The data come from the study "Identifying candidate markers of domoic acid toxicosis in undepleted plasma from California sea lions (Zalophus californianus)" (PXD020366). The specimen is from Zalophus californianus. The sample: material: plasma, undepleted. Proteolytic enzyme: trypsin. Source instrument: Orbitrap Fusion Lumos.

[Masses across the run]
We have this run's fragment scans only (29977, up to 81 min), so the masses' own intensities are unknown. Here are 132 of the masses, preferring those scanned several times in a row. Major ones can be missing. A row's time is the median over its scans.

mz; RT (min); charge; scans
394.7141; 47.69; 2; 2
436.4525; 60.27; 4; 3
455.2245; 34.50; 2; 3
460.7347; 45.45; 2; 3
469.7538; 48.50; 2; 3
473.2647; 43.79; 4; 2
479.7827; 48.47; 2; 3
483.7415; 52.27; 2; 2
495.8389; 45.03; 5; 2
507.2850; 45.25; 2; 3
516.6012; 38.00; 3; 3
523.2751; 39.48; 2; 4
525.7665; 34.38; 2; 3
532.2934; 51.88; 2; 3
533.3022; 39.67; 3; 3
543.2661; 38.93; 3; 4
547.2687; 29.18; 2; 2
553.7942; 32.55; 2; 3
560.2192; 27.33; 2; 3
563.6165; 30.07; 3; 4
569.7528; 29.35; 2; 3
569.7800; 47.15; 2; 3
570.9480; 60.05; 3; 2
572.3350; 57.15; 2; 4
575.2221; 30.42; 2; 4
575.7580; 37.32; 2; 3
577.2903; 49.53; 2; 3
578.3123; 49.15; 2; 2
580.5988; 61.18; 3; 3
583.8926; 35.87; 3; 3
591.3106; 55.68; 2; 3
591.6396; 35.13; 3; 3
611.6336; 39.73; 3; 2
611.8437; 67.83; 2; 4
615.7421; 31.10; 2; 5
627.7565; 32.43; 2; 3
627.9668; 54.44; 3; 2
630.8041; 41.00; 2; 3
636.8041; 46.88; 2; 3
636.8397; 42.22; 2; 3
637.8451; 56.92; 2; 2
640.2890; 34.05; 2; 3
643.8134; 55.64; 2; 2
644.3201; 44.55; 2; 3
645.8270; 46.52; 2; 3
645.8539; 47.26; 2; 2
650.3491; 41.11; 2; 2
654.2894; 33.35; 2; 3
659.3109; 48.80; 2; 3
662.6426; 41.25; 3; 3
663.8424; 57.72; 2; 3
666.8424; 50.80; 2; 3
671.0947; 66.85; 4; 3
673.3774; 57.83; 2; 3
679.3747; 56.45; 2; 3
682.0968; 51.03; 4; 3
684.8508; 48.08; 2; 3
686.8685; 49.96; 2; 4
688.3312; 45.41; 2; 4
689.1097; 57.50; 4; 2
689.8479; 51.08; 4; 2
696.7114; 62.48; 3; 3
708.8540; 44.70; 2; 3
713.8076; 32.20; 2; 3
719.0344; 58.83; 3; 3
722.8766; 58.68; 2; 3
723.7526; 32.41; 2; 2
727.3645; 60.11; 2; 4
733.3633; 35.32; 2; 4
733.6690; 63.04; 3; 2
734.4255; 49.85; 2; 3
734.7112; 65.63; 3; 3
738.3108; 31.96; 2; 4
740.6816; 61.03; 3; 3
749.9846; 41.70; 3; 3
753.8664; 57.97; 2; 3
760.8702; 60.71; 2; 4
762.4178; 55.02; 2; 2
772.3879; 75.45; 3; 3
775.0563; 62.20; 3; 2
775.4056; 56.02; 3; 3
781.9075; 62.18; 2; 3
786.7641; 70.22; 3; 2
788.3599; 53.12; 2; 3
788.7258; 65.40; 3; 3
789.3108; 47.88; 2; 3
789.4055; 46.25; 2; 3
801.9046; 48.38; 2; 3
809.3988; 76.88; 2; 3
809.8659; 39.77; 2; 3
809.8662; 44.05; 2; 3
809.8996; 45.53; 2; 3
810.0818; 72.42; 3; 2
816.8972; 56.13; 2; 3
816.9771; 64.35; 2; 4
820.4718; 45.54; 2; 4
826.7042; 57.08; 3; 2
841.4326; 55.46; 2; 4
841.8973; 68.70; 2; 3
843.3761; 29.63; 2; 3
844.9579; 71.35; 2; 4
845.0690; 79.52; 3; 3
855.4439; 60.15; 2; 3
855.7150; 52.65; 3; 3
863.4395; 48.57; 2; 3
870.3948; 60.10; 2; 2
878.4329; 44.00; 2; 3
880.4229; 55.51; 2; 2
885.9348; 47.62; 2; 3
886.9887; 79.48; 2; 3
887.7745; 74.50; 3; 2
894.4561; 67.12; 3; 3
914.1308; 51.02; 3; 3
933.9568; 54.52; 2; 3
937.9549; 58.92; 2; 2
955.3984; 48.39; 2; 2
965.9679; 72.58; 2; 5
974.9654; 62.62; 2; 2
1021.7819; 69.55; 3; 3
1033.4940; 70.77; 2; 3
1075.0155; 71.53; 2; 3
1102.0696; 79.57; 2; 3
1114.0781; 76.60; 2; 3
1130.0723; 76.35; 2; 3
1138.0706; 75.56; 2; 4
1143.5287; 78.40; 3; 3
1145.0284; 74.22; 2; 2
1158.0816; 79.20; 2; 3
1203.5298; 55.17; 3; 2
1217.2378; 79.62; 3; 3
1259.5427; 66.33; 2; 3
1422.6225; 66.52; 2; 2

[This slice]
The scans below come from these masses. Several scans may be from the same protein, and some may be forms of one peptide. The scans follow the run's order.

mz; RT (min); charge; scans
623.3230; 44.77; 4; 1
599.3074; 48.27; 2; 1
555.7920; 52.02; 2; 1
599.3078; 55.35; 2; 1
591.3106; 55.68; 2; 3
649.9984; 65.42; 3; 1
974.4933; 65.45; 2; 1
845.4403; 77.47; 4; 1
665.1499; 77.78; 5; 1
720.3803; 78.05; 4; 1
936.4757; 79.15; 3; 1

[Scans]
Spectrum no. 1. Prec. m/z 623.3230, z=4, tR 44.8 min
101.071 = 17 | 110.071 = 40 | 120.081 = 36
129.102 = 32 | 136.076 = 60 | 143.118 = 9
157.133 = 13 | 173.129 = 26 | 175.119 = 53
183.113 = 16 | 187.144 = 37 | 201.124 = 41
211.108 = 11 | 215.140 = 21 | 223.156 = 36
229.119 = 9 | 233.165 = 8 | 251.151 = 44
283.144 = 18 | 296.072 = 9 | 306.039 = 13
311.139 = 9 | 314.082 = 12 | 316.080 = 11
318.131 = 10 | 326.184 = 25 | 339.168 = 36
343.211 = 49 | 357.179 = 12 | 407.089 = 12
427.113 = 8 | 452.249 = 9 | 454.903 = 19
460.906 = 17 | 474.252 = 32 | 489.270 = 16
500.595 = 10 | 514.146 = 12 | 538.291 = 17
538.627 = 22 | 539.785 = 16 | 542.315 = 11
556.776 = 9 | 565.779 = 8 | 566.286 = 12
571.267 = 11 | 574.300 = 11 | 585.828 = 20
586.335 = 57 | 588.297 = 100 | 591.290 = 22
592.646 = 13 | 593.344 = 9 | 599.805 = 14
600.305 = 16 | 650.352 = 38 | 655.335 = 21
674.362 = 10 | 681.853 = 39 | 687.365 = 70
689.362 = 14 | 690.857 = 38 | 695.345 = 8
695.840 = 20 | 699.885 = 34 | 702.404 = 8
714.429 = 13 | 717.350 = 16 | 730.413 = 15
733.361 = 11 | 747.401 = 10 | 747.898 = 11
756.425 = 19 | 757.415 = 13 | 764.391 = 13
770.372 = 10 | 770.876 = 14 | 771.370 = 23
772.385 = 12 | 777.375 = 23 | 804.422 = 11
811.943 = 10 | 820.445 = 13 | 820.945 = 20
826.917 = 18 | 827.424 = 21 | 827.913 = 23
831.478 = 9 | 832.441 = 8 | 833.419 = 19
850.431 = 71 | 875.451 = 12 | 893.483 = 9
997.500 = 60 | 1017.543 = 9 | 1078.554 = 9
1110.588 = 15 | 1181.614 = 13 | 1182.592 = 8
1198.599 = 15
Peak assignments:
175.119	y1
343.211	y3
474.252	y4
588.297	y5
687.365	y6
850.431	y7
997.500	y8
1110.588	y9
1181.614	y10
251.151	b2
730.413	b6
893.483	b7
1078.554	b9
539.785	b9²⁺
591.290	b10²⁺
655.335	b11²⁺
690.857	b12²⁺
460.906	b12³⁺
747.401	b13²⁺
820.945	b14²⁺
326.184	y3-NH3
229.119	y4-NH3²⁺
571.267	y5-NH3
681.853	b12-H2O²⁺
223.156	a2
283.144	internal FY-CO
311.139	internal FY
101.071	immonium Q
110.071	immonium H
120.081	immonium F
136.076	immonium Y
747.898	b13²⁺ isotope
Proposed peptide: HLHRSVYGQCKAIFYVNMPAR, probability 0.99

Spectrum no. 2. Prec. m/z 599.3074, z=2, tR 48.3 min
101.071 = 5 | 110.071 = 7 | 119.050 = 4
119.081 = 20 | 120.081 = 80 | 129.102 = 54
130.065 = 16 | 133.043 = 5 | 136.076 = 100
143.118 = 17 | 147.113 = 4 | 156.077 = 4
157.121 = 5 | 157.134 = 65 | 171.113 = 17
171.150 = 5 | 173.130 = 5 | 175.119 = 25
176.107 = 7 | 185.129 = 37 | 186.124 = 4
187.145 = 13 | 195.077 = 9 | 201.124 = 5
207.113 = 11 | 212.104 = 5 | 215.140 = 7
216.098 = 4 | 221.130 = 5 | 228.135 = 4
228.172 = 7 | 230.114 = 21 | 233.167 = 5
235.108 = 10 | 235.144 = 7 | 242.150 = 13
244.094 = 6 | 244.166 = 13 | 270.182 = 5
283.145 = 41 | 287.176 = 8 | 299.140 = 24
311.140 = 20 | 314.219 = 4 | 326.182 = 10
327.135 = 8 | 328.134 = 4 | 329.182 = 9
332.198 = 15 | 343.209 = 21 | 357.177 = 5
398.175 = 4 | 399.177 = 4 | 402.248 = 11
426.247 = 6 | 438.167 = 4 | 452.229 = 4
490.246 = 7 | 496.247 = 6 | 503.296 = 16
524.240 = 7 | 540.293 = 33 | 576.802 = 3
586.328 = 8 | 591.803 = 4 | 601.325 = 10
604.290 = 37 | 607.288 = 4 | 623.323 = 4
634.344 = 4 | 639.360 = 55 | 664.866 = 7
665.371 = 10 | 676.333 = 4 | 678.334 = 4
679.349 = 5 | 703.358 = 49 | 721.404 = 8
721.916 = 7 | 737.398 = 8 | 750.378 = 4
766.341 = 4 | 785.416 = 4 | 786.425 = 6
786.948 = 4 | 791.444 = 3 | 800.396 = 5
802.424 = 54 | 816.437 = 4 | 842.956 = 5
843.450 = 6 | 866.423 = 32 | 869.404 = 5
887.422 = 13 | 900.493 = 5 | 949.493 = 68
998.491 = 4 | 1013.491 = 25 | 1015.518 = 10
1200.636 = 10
Peak assignments:
175.119	y1
343.209	y3
490.246	y4
604.290	y5
703.358	y6
866.423	y7
1013.491	y8
185.129	b2
332.198	b3
326.182	y3-NH3
426.247	y4-CH4SO
540.293	y5-CH4SO
639.360	y6-CH4SO
802.424	y7-CH4SO
949.493	y8-CH4SO
157.134	a2
120.081	immonium F
136.076	immonium Y
Proposed peptide: AIFYVNM(+15.99)PAR, probability 0.99

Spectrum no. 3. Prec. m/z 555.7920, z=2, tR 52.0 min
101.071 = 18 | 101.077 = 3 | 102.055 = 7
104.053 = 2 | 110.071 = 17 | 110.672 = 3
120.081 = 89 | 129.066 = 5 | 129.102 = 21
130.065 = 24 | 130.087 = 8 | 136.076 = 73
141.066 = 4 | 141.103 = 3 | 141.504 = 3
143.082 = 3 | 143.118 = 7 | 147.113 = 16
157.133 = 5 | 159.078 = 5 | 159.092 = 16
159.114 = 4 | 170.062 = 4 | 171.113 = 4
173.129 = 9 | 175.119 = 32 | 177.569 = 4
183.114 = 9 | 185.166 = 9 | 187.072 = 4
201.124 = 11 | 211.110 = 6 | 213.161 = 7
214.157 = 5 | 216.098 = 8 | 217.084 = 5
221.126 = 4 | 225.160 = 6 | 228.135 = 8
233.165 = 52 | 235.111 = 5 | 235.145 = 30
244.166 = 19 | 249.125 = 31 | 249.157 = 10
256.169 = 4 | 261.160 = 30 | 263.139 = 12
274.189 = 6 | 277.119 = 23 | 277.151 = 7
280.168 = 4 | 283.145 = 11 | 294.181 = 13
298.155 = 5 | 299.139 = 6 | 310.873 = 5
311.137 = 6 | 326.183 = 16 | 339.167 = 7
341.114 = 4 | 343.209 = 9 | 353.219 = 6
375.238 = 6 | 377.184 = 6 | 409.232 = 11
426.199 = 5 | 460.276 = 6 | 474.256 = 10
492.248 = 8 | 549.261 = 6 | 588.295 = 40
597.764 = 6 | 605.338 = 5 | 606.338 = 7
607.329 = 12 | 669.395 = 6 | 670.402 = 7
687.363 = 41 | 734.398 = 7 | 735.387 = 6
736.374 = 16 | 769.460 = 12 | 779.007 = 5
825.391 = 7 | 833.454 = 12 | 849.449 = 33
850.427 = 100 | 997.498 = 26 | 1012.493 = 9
Against scan 1, this peptide measures about 1379.69 Da lighter. Recurring here: that scan's y1, y3, y4, y5, y6, y7 and y8.
Peak assignments:
175.119	y1
343.209	y3
474.256	y4
588.295	y5
687.363	y6
850.427	y7
997.498	y8
261.160	b2
326.183	y3-NH3
233.165	a2
235.145	internal YV-CO
263.139	internal YV
377.184	internal YVN
104.053	immonium M
120.081	immonium F
136.076	immonium Y
Proposed peptide: IFYVNMPAR, probability 0.99

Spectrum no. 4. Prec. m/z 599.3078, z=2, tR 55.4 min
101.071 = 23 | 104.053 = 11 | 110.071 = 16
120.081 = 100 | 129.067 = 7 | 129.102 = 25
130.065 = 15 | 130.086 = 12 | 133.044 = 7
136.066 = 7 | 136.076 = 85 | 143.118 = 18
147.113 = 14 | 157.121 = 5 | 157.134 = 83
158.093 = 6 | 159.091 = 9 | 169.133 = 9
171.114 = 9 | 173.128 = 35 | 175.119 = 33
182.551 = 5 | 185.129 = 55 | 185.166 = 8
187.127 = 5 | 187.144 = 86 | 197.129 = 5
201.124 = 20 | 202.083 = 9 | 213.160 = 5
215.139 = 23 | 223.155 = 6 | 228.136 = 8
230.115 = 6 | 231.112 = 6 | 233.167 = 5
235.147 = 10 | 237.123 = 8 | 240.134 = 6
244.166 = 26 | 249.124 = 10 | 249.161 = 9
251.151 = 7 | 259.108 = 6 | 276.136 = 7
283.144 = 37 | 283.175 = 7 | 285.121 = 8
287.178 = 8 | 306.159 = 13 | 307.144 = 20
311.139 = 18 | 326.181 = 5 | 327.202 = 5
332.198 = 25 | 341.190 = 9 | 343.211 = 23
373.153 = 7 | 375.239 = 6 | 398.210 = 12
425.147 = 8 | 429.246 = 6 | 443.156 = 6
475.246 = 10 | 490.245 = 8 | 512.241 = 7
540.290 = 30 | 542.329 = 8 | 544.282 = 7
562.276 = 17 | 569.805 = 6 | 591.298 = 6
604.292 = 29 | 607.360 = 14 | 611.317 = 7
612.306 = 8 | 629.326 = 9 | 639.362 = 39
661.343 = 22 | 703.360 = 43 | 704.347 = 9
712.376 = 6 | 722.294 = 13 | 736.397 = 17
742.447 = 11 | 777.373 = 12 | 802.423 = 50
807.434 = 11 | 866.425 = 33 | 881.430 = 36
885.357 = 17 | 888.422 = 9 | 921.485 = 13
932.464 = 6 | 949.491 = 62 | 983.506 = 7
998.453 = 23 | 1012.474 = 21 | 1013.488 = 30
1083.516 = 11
The same precursor as scan 2, but 7 min later. Recurring here: scan 2's b3, y1, y3, y4, y5, y6, y7 and y8.
Peak assignments:
175.119	y1
343.211	y3
490.245	y4
604.292	y5
703.360	y6
866.425	y7
1013.488	y8
185.129	b2
332.198	b3
158.093	y1-NH3
326.181	y3-NH3
540.290	y5-CH4SO
639.362	y6-CH4SO
802.423	y7-CH4SO
949.491	y8-CH4SO
157.134	a2
104.053	immonium M
120.081	immonium F
136.076	immonium Y
Proposed peptide: AIFYVNM(+15.99)PAR, probability 0.99

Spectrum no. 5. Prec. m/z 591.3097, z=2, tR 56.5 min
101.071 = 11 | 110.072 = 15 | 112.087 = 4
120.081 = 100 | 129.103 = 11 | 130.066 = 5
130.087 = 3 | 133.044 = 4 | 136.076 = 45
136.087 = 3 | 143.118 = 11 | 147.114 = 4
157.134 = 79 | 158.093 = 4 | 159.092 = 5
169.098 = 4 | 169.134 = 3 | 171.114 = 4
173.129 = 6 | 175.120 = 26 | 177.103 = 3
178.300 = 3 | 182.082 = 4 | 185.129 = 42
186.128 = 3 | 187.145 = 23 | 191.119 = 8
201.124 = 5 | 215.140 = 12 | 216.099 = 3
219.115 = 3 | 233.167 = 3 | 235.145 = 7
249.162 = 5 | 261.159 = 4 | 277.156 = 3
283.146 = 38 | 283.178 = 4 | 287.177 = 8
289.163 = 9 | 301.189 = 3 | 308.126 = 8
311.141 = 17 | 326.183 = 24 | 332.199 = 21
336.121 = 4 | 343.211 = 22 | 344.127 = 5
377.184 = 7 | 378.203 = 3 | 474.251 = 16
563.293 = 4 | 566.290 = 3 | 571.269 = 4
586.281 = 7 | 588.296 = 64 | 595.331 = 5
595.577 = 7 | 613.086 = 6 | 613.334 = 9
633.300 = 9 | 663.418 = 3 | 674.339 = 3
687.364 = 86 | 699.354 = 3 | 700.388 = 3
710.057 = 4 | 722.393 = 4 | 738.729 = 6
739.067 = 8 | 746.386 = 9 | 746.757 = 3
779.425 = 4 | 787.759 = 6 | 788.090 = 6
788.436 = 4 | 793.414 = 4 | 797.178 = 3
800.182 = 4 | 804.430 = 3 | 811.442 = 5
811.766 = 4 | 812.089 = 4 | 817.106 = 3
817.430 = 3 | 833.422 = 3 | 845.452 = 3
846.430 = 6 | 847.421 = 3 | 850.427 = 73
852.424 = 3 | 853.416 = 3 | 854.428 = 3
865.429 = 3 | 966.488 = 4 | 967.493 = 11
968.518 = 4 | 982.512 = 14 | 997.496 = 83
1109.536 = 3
Against scan 2, the neutral mass is about 16.00 Da lighter. Shared peaks include scan 2's b2, b3, y1 and y3. Moved by the same mass: scan 2's y4 to 474.251, y5 to 588.296, y6 to 687.364, y7 to 850.427, y8 to 997.496.
Peak assignments:
175.120	y1
343.211	y3
474.251	y4
588.296	y5
687.364	y6
850.427	y7
997.496	y8
185.129	b2
332.199	b3
158.093	y1-NH3
326.183	y3-NH3
571.269	y5-NH3
157.134	a2
169.098	internal PA
233.167	internal IF-CO
261.159	internal IF
283.146	internal FY-CO
311.141	internal FY
377.184	internal YVN
112.087	immonium R-NH3
120.081	immonium F
136.076	immonium Y
Proposed peptide: AIFYVNMPAR, probability 0.99

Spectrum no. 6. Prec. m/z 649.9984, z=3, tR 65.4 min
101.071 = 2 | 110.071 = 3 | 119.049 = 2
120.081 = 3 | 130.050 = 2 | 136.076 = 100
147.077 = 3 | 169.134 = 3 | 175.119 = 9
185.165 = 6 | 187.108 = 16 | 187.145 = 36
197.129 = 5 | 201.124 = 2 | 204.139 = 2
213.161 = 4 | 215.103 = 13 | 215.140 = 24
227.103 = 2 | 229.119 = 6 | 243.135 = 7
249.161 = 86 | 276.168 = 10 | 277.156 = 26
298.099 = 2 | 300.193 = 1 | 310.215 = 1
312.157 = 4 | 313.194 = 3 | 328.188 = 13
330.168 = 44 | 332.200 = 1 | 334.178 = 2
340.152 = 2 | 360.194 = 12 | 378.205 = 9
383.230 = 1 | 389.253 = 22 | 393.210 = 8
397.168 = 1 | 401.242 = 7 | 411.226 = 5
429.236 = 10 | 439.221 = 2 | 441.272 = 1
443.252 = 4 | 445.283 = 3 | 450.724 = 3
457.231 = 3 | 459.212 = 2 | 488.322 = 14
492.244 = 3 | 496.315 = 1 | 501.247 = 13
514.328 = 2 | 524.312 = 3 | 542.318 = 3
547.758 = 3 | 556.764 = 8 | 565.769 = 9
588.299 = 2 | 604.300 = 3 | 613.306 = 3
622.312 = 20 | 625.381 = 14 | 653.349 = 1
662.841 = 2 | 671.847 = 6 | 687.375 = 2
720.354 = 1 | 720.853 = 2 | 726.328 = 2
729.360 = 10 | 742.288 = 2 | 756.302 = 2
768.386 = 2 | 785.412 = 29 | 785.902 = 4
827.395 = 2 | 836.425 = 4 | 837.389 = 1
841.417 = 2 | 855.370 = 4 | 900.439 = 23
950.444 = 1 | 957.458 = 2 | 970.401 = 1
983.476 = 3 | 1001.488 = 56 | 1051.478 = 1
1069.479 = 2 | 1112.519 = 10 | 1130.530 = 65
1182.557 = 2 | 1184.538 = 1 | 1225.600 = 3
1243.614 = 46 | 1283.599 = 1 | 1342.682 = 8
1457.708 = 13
Peak assignments:
175.119	y1
276.168	y2
389.253	y3
488.322	y4
625.381	y5
313.194	y5²⁺
785.412	y6
393.210	y6²⁺
900.439	y7
450.724	y7²⁺
1001.488	y8
501.247	y8²⁺
1130.530	y9
565.769	y9²⁺
1243.614	y10
622.312	y10²⁺
1342.682	y11
671.847	y11²⁺
1457.708	y12
729.360	y12²⁺
785.902	y13²⁺
836.425	y14²⁺
277.156	b2
378.205	b3
768.386	y6-NH3
983.476	y8-H2O
492.244	y8-H2O²⁺
1112.519	y9-H2O
556.764	y9-H2O²⁺
1225.600	y10-H2O
613.306	y10-H2O²⁺
662.841	y11-H2O²⁺
720.354	y12-H2O²⁺
720.853	y12-NH3²⁺
360.194	b3-H2O
588.299	b5-H2O
687.375	b6-H2O
249.161	a2
185.165	internal VL-CO
187.108	internal DV-CO
187.145	internal LT-CO
197.129	internal LT-H2O
201.124	internal LD-CO
213.161	internal VL
215.103	internal DV
215.140	internal LT
229.119	internal LD
243.135	internal LE
298.099	internal C(+57.02)H
312.157	internal TLD-H2O
328.188	internal LDV
330.168	internal TLD
397.168	internal C(+57.02)HV
429.236	internal TLDV
441.272	internal LDVL
443.252	internal LTLD
457.231	internal DVLE
459.212	internal LETD
110.071	immonium H
136.076	immonium Y
Proposed peptide: YLTLDVLETDC(+57.02)HVLTR, probability 0.99

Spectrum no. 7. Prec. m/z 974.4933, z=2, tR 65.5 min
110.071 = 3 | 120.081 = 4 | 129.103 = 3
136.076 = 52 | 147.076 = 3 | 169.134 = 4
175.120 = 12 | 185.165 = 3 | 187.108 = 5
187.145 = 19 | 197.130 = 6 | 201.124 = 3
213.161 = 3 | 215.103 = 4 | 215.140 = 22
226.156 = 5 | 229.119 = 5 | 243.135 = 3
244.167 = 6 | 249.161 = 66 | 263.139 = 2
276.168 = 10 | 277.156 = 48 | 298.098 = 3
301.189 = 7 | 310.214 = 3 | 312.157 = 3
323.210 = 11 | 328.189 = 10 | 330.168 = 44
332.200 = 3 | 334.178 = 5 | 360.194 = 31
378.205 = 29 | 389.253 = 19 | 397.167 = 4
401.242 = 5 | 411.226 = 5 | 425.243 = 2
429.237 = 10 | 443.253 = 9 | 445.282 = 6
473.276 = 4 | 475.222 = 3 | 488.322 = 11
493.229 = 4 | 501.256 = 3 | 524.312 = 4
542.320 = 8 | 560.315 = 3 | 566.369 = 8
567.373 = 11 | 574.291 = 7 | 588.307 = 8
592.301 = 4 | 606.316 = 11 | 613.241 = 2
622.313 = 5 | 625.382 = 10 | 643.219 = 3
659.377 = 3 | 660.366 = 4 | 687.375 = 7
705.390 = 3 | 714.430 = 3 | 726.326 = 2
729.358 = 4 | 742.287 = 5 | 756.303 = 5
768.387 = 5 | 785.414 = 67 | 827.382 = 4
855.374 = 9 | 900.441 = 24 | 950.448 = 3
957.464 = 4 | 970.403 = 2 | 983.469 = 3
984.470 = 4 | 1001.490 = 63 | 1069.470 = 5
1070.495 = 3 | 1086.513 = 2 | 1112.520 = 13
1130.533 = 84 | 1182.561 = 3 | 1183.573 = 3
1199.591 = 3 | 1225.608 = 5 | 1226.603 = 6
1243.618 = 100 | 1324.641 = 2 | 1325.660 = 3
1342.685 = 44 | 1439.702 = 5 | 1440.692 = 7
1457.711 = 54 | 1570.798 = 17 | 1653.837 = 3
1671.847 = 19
Same neutral mass as scan 6, in a different charge state and at about the same time. The peaks in common include that scan's y7, y8, y9, y10, y10²⁺, y11, y12 and y12²⁺.
Peak assignments:
175.120	y1
276.168	y2
389.253	y3
488.322	y4
625.382	y5
785.414	y6
900.441	y7
1001.490	y8
1130.533	y9
1243.618	y10
622.313	y10²⁺
1342.685	y11
1457.711	y12
729.358	y12²⁺
1570.798	y13
1671.847	y14
277.156	b2
378.205	b3
606.316	b5
705.390	b6
768.387	y6-NH3
984.470	y8-NH3
1112.520	y9-H2O
1225.608	y10-H2O
1325.660	y11-NH3
1439.702	y12-H2O
1440.692	y12-NH3
1653.837	y14-H2O
360.194	b3-H2O
473.276	b4-H2O
588.307	b5-H2O
687.375	b6-H2O
249.161	a2
185.165	internal VL-CO
187.108	internal DV-CO
187.145	internal LT-CO
197.130	internal LT-H2O
201.124	internal LD-CO
213.161	internal VL
215.103	internal DV
215.140	internal LT
229.119	internal LD
243.135	internal LE
298.098	internal C(+57.02)H
312.157	internal TLD-H2O
328.189	internal LDV
330.168	internal TLD
397.167	internal C(+57.02)HV
429.237	internal TLDV
443.253	internal LTLD
110.071	immonium H
136.076	immonium Y
1226.603	y10-H2O isotope
Proposed peptide: YLTLDVLETDC(+57.02)HVLTR, probability 0.99

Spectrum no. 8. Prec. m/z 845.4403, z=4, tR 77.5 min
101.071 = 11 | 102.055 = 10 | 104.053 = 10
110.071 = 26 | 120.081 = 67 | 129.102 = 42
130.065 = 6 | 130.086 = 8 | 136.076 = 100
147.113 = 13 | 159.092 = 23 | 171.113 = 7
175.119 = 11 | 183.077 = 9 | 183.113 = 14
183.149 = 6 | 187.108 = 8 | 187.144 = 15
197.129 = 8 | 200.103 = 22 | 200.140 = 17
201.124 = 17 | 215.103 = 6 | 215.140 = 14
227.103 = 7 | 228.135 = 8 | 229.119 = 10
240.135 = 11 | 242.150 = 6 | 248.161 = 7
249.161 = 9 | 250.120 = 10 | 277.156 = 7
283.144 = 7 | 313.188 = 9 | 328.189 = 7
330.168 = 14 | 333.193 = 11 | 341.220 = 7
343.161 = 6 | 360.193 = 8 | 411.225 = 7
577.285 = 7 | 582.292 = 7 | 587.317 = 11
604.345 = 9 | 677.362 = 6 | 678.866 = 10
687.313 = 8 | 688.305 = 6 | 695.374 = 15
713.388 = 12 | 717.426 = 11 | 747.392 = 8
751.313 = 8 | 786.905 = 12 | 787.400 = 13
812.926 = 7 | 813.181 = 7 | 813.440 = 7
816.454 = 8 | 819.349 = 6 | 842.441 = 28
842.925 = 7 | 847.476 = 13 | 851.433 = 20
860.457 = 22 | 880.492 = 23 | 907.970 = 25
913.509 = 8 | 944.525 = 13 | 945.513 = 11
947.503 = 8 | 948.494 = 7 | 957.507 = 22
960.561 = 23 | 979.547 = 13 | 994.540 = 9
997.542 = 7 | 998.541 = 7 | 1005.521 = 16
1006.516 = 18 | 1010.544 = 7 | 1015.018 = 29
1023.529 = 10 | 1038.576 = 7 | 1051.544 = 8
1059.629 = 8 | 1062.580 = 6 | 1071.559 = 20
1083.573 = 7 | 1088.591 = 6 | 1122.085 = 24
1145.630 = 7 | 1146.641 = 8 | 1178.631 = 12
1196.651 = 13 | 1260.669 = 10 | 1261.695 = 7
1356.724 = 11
Peak assignments:
147.113	y1
333.193	y2
847.476	y6
960.561	y7
1059.629	y8
1356.724	y10
678.866	y10²⁺
786.905	y12²⁺
851.433	y13²⁺
907.970	y14²⁺
957.507	y15²⁺
1015.018	y16²⁺
1071.559	y17²⁺
1122.085	y18²⁺
1178.631	y19²⁺
228.135	b2
343.161	b3
713.388	b7
860.457	b8
1023.529	b9
129.102	y1-H2O
130.086	y1-NH3
842.925	y13-NH3²⁺
948.494	y15-H2O²⁺
1006.516	y16-NH3²⁺
582.292	b6-H2O
695.374	b7-H2O
842.441	b8-H2O
1005.521	b9-H2O
101.071	a1
200.140	a2
171.113	internal LG
183.113	internal SL-H2O
187.108	internal VD-CO
187.144	internal LT-CO
197.129	internal LT-H2O
201.124	internal SL
215.103	internal VD
215.140	internal LT
229.119	internal DL
249.161	internal YL-CO
277.156	internal YL
328.189	internal VDL
330.168	internal TLD
102.055	immonium E
110.071	immonium H
120.081	immonium F
136.076	immonium Y
159.092	immonium W
787.400	y12²⁺ isotope
Proposed peptide: QVDLGSLFYLTLDVLETDC(+57.02)HVLTRKEWK, probability 0.99

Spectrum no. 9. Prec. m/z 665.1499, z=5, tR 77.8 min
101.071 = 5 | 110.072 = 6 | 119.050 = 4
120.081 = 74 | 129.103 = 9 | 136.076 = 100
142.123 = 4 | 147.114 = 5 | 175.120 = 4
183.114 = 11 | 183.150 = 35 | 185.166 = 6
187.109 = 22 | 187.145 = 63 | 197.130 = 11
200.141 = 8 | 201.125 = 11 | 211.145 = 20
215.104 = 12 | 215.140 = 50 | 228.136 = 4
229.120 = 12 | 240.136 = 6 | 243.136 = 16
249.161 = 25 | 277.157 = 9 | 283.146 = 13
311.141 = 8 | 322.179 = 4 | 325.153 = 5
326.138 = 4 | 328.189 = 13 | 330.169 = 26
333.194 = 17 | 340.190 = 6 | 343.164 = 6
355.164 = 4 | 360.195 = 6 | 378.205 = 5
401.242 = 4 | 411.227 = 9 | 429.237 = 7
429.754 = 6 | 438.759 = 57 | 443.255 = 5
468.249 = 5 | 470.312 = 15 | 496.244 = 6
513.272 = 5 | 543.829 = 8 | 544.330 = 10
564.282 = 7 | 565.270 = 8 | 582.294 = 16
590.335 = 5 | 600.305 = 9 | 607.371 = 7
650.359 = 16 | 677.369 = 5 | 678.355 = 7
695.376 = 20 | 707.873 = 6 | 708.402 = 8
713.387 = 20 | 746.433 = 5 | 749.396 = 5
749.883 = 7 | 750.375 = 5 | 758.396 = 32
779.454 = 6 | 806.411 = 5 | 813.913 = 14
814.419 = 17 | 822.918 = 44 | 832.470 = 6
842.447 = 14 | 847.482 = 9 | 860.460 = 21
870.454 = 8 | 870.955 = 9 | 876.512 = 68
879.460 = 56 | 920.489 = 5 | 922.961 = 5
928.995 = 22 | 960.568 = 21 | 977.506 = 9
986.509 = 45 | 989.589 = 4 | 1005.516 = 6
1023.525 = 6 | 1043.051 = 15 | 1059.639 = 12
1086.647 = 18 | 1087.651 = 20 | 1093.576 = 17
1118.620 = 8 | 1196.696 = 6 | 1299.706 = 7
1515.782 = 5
Against scan 8, the neutral mass is about 57.02 Da lighter. Shared peaks include that scan's b7, b8, b9, y1, y2, y6, y7 and y8. Moved by the same mass, divided by the ion's charge: that scan's y10 to 1299.706, y10²⁺ to 650.359, y12²⁺ to 758.396, y13²⁺ to 822.918, y14²⁺ to 879.460.
Peak assignments:
147.114	y1
333.194	y2
590.335	y4
746.433	y5
847.482	y6
960.568	y7
1059.639	y8
1196.696	y9
1299.706	y10
650.359	y10²⁺
707.873	y11²⁺
1515.782	y12
758.396	y12²⁺
822.918	y13²⁺
879.460	y14²⁺
928.995	y15²⁺
986.509	y16²⁺
1043.051	y17²⁺
1093.576	y18²⁺
870.454	y21³⁺
228.136	b2
343.164	b3
513.272	b5
600.305	b6
713.387	b7
860.460	b8
1023.525	b9
129.103	y1-H2O
749.396	y12-H2O²⁺
749.883	y12-NH3²⁺
813.913	y13-H2O²⁺
870.955	y14-NH3²⁺
920.489	y15-NH3²⁺
977.506	y16-H2O²⁺
325.153	b3-H2O
326.138	b3-NH3
496.244	b5-NH3
582.294	b6-H2O
695.376	b7-H2O
842.447	b8-H2O
1005.516	b9-H2O
101.071	a1
200.141	a2
183.114	internal SL-H2O
187.109	internal VD-CO
187.145	internal LT-CO
197.130	internal LT-H2O
201.125	internal SL
215.104	internal VD
215.140	internal LT
229.120	internal DL
243.136	internal LE
249.161	internal YL-CO
277.157	internal YL
283.146	internal FY-CO
311.141	internal FY
328.189	internal VDL
330.169	internal TLD
360.195	internal YLT-H2O
378.205	internal YLT
429.237	internal TLDV
443.255	internal LTLD
470.312	internal VLTR
110.072	immonium H
120.081	immonium F
136.076	immonium Y
814.419	y13-H2O²⁺ isotope
Proposed peptide: QVDLGSLFYLTLDVLETDCHVLTRKEWK, probability 0.99

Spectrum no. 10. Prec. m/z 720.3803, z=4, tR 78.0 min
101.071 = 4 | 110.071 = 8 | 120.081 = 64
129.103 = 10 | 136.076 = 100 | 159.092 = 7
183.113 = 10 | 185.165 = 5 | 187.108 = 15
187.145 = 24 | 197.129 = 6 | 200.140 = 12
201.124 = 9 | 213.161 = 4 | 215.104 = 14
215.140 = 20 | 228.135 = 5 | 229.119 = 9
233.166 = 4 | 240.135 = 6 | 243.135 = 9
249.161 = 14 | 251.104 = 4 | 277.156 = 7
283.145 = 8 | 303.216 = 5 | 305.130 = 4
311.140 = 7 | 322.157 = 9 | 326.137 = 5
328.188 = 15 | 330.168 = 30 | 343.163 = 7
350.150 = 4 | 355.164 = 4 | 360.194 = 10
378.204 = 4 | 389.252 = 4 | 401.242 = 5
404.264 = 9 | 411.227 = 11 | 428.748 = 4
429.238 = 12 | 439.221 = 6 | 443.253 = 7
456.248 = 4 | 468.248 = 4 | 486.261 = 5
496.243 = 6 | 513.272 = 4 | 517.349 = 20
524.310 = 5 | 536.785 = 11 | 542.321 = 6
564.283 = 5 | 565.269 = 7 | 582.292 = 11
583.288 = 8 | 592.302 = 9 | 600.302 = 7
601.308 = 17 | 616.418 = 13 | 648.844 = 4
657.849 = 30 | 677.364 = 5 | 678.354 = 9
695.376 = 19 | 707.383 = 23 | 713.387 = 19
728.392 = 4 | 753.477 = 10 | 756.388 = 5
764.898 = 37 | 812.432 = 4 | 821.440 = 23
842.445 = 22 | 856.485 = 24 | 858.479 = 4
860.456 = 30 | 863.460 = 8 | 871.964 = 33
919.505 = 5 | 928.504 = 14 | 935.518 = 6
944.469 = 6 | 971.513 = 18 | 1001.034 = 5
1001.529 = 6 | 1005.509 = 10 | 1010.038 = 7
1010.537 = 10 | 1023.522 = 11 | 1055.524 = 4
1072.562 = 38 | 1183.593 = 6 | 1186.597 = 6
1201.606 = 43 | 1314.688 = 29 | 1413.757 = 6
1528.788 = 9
Relative to scan 9, this peptide measures about 443.22 Da lighter. The peaks in common include that scan's b2, b3, b5, b6, b7, b8 and b9. Moved by the same mass: scan 9's y5 to 303.216 (y2 here), y6 to 404.264 (y3 here), y7 to 517.349 (y4 here), y8 to 616.418 (y5 here), y9 to 753.477 (y6 here).
Peak assignments:
303.216	y2
404.264	y3
517.349	y4
616.418	y5
753.477	y6
856.485	y7
428.748	y7²⁺
971.513	y8
486.261	y8²⁺
1072.562	y9
536.785	y9²⁺
1201.606	y10
601.308	y10²⁺
1314.688	y11
657.849	y11²⁺
1413.757	y12
707.383	y12²⁺
1528.788	y13
764.898	y13²⁺
821.440	y14²⁺
871.964	y15²⁺
928.504	y16²⁺
1010.038	y17²⁺
228.135	b2
343.163	b3
456.248	b4
513.272	b5
600.302	b6
713.387	b7
860.456	b8
1023.522	b9
129.103	y1-H2O
1183.593	y10-H2O
592.302	y10-H2O²⁺
648.844	y11-H2O²⁺
756.388	y13-NH3²⁺
812.432	y14-H2O²⁺
919.505	y16-H2O²⁺
1001.034	y17-H2O²⁺
1001.529	y17-NH3²⁺
326.137	b3-NH3
439.221	b4-NH3
496.243	b5-NH3
582.292	b6-H2O
695.376	b7-H2O
842.445	b8-H2O
1005.509	b9-H2O
101.071	a1
200.140	a2
183.113	internal SL-H2O
185.165	internal VL-CO
187.108	internal VD-CO
187.145	internal LT-CO
197.129	internal LT-H2O
201.124	internal SL
213.161	internal VL
215.104	internal VD
215.140	internal LT
229.119	internal DL
243.135	internal LE
249.161	internal YL-CO
277.156	internal YL
283.145	internal FY-CO
311.140	internal FY
328.188	internal VDL
330.168	internal TLD
360.194	internal YLT-H2O
378.204	internal YLT
429.238	internal TLDV
443.253	internal LTLD
110.071	immonium H
120.081	immonium F
136.076	immonium Y
1010.537	y17²⁺ isotope
Proposed peptide: QVDLGSLFYLTLDVLETDCHVLTRK, probability 0.99

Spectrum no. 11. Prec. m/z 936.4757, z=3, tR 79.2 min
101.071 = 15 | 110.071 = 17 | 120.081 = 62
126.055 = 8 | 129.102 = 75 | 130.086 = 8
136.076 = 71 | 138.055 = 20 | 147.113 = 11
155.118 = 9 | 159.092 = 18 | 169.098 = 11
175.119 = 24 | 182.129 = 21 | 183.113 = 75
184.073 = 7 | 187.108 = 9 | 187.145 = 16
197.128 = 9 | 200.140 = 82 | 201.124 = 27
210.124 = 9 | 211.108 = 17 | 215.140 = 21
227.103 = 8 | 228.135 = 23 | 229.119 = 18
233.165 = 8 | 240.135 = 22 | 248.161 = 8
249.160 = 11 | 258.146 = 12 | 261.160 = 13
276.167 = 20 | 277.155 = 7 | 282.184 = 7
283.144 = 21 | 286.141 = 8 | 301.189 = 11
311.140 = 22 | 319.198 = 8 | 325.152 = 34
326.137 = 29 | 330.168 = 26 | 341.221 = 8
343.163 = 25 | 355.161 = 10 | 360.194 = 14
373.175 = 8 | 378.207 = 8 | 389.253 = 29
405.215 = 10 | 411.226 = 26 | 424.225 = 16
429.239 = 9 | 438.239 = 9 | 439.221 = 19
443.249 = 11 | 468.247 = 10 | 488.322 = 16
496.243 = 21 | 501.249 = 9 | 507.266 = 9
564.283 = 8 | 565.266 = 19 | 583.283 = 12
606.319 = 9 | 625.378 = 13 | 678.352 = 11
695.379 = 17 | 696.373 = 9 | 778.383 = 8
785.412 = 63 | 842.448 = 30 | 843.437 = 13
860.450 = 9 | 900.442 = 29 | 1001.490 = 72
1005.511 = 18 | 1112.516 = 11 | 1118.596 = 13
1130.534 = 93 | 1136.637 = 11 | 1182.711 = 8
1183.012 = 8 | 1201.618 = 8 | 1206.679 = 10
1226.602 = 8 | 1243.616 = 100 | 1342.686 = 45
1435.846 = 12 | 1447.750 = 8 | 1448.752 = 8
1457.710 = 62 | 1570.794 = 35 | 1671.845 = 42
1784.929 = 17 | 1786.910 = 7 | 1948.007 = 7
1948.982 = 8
Relative to scan 10, this peptide measures about 71.09 Da lighter. Recurring here: scan 10's b2, b3 and b8. Moved by the same mass, divided by the ion's charge: scan 10's y7 to 785.412 (y6 here), y8 to 900.442 (y7 here), y9 to 1001.490 (y8 here), y9²⁺ to 501.249 (y8²⁺ here), y10 to 1130.534 (y9 here).
Peak assignments:
175.119	y1
276.167	y2
389.253	y3
488.322	y4
625.378	y5
785.412	y6
900.442	y7
1001.490	y8
501.249	y8²⁺
1130.534	y9
1243.616	y10
1342.686	y11
1457.710	y12
1570.794	y13
1671.845	y14
1784.929	y15
1948.007	y16
228.135	b2
343.163	b3
860.450	b8
1112.516	y9-H2O
1226.602	y10-NH3
210.124	b2-H2O
211.108	b2-NH3
325.152	b3-H2O
326.137	b3-NH3
438.239	b4-H2O
439.221	b4-NH3
496.243	b5-NH3
583.283	b6-NH3
695.379	b7-H2O
842.448	b8-H2O
843.437	b8-NH3
1005.511	b9-H2O
1118.596	b10-H2O
1447.750	b13-H2O
1448.752	b13-NH3
101.071	a1
200.140	a2
183.113	internal SL-H2O
187.145	internal LT-CO
197.128	internal LT-H2O
201.124	internal SL
215.140	internal LT
229.119	internal DL
233.165	internal LF-CO
240.135	internal LGS-H2O
249.160	internal YL-CO
258.146	internal LGS
261.160	internal LF
277.155	internal YL
283.144	internal FY-CO
286.141	internal DLG
311.140	internal FY
330.168	internal TLD
360.194	internal YLT-H2O
373.175	internal DLGS
378.207	internal YLT
405.215	internal GSLF
424.225	internal LFY
429.239	internal TLDV
443.249	internal LTLD
110.071	immonium H
120.081	immonium F
136.076	immonium Y
Proposed peptide: QVDLGSLFYLTLDVLETDC(+57.02)HVLTR, probability 0.90

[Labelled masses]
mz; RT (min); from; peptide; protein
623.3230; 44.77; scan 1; HLHRSVYGQCKAIFYVNMPAR; FETUB
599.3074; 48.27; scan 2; AIFYVNM(+15.99)PAR; FETUB
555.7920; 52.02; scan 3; IFYVNMPAR; FETUB
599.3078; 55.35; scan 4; AIFYVNM(+15.99)PAR; FETUB
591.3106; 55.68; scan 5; AIFYVNMPAR; FETUB
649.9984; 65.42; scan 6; YLTLDVLETDC(+57.02)HVLTR; FETUB
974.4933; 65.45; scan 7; YLTLDVLETDC(+57.02)HVLTR; FETUB
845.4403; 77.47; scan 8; QVDLGSLFYLTLDVLETDC(+57.02)HVLTRKEWK; FETUB
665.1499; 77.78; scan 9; QVDLGSLFYLTLDVLETDCHVLTRKEWK; FETUB
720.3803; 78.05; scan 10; QVDLGSLFYLTLDVLETDCHVLTRK; FETUB
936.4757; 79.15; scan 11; QVDLGSLFYLTLDVLETDC(+57.02)HVLTR; FETUB

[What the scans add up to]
- Scans 1, 2, 3, 4, 5, 6, 7, 8, 9, 10 and 11: 7 peptides of Fetuin-B (FETUB, A0A6J2CI66). These scans cover residues 74-101 and 107-127 of its 384 residues.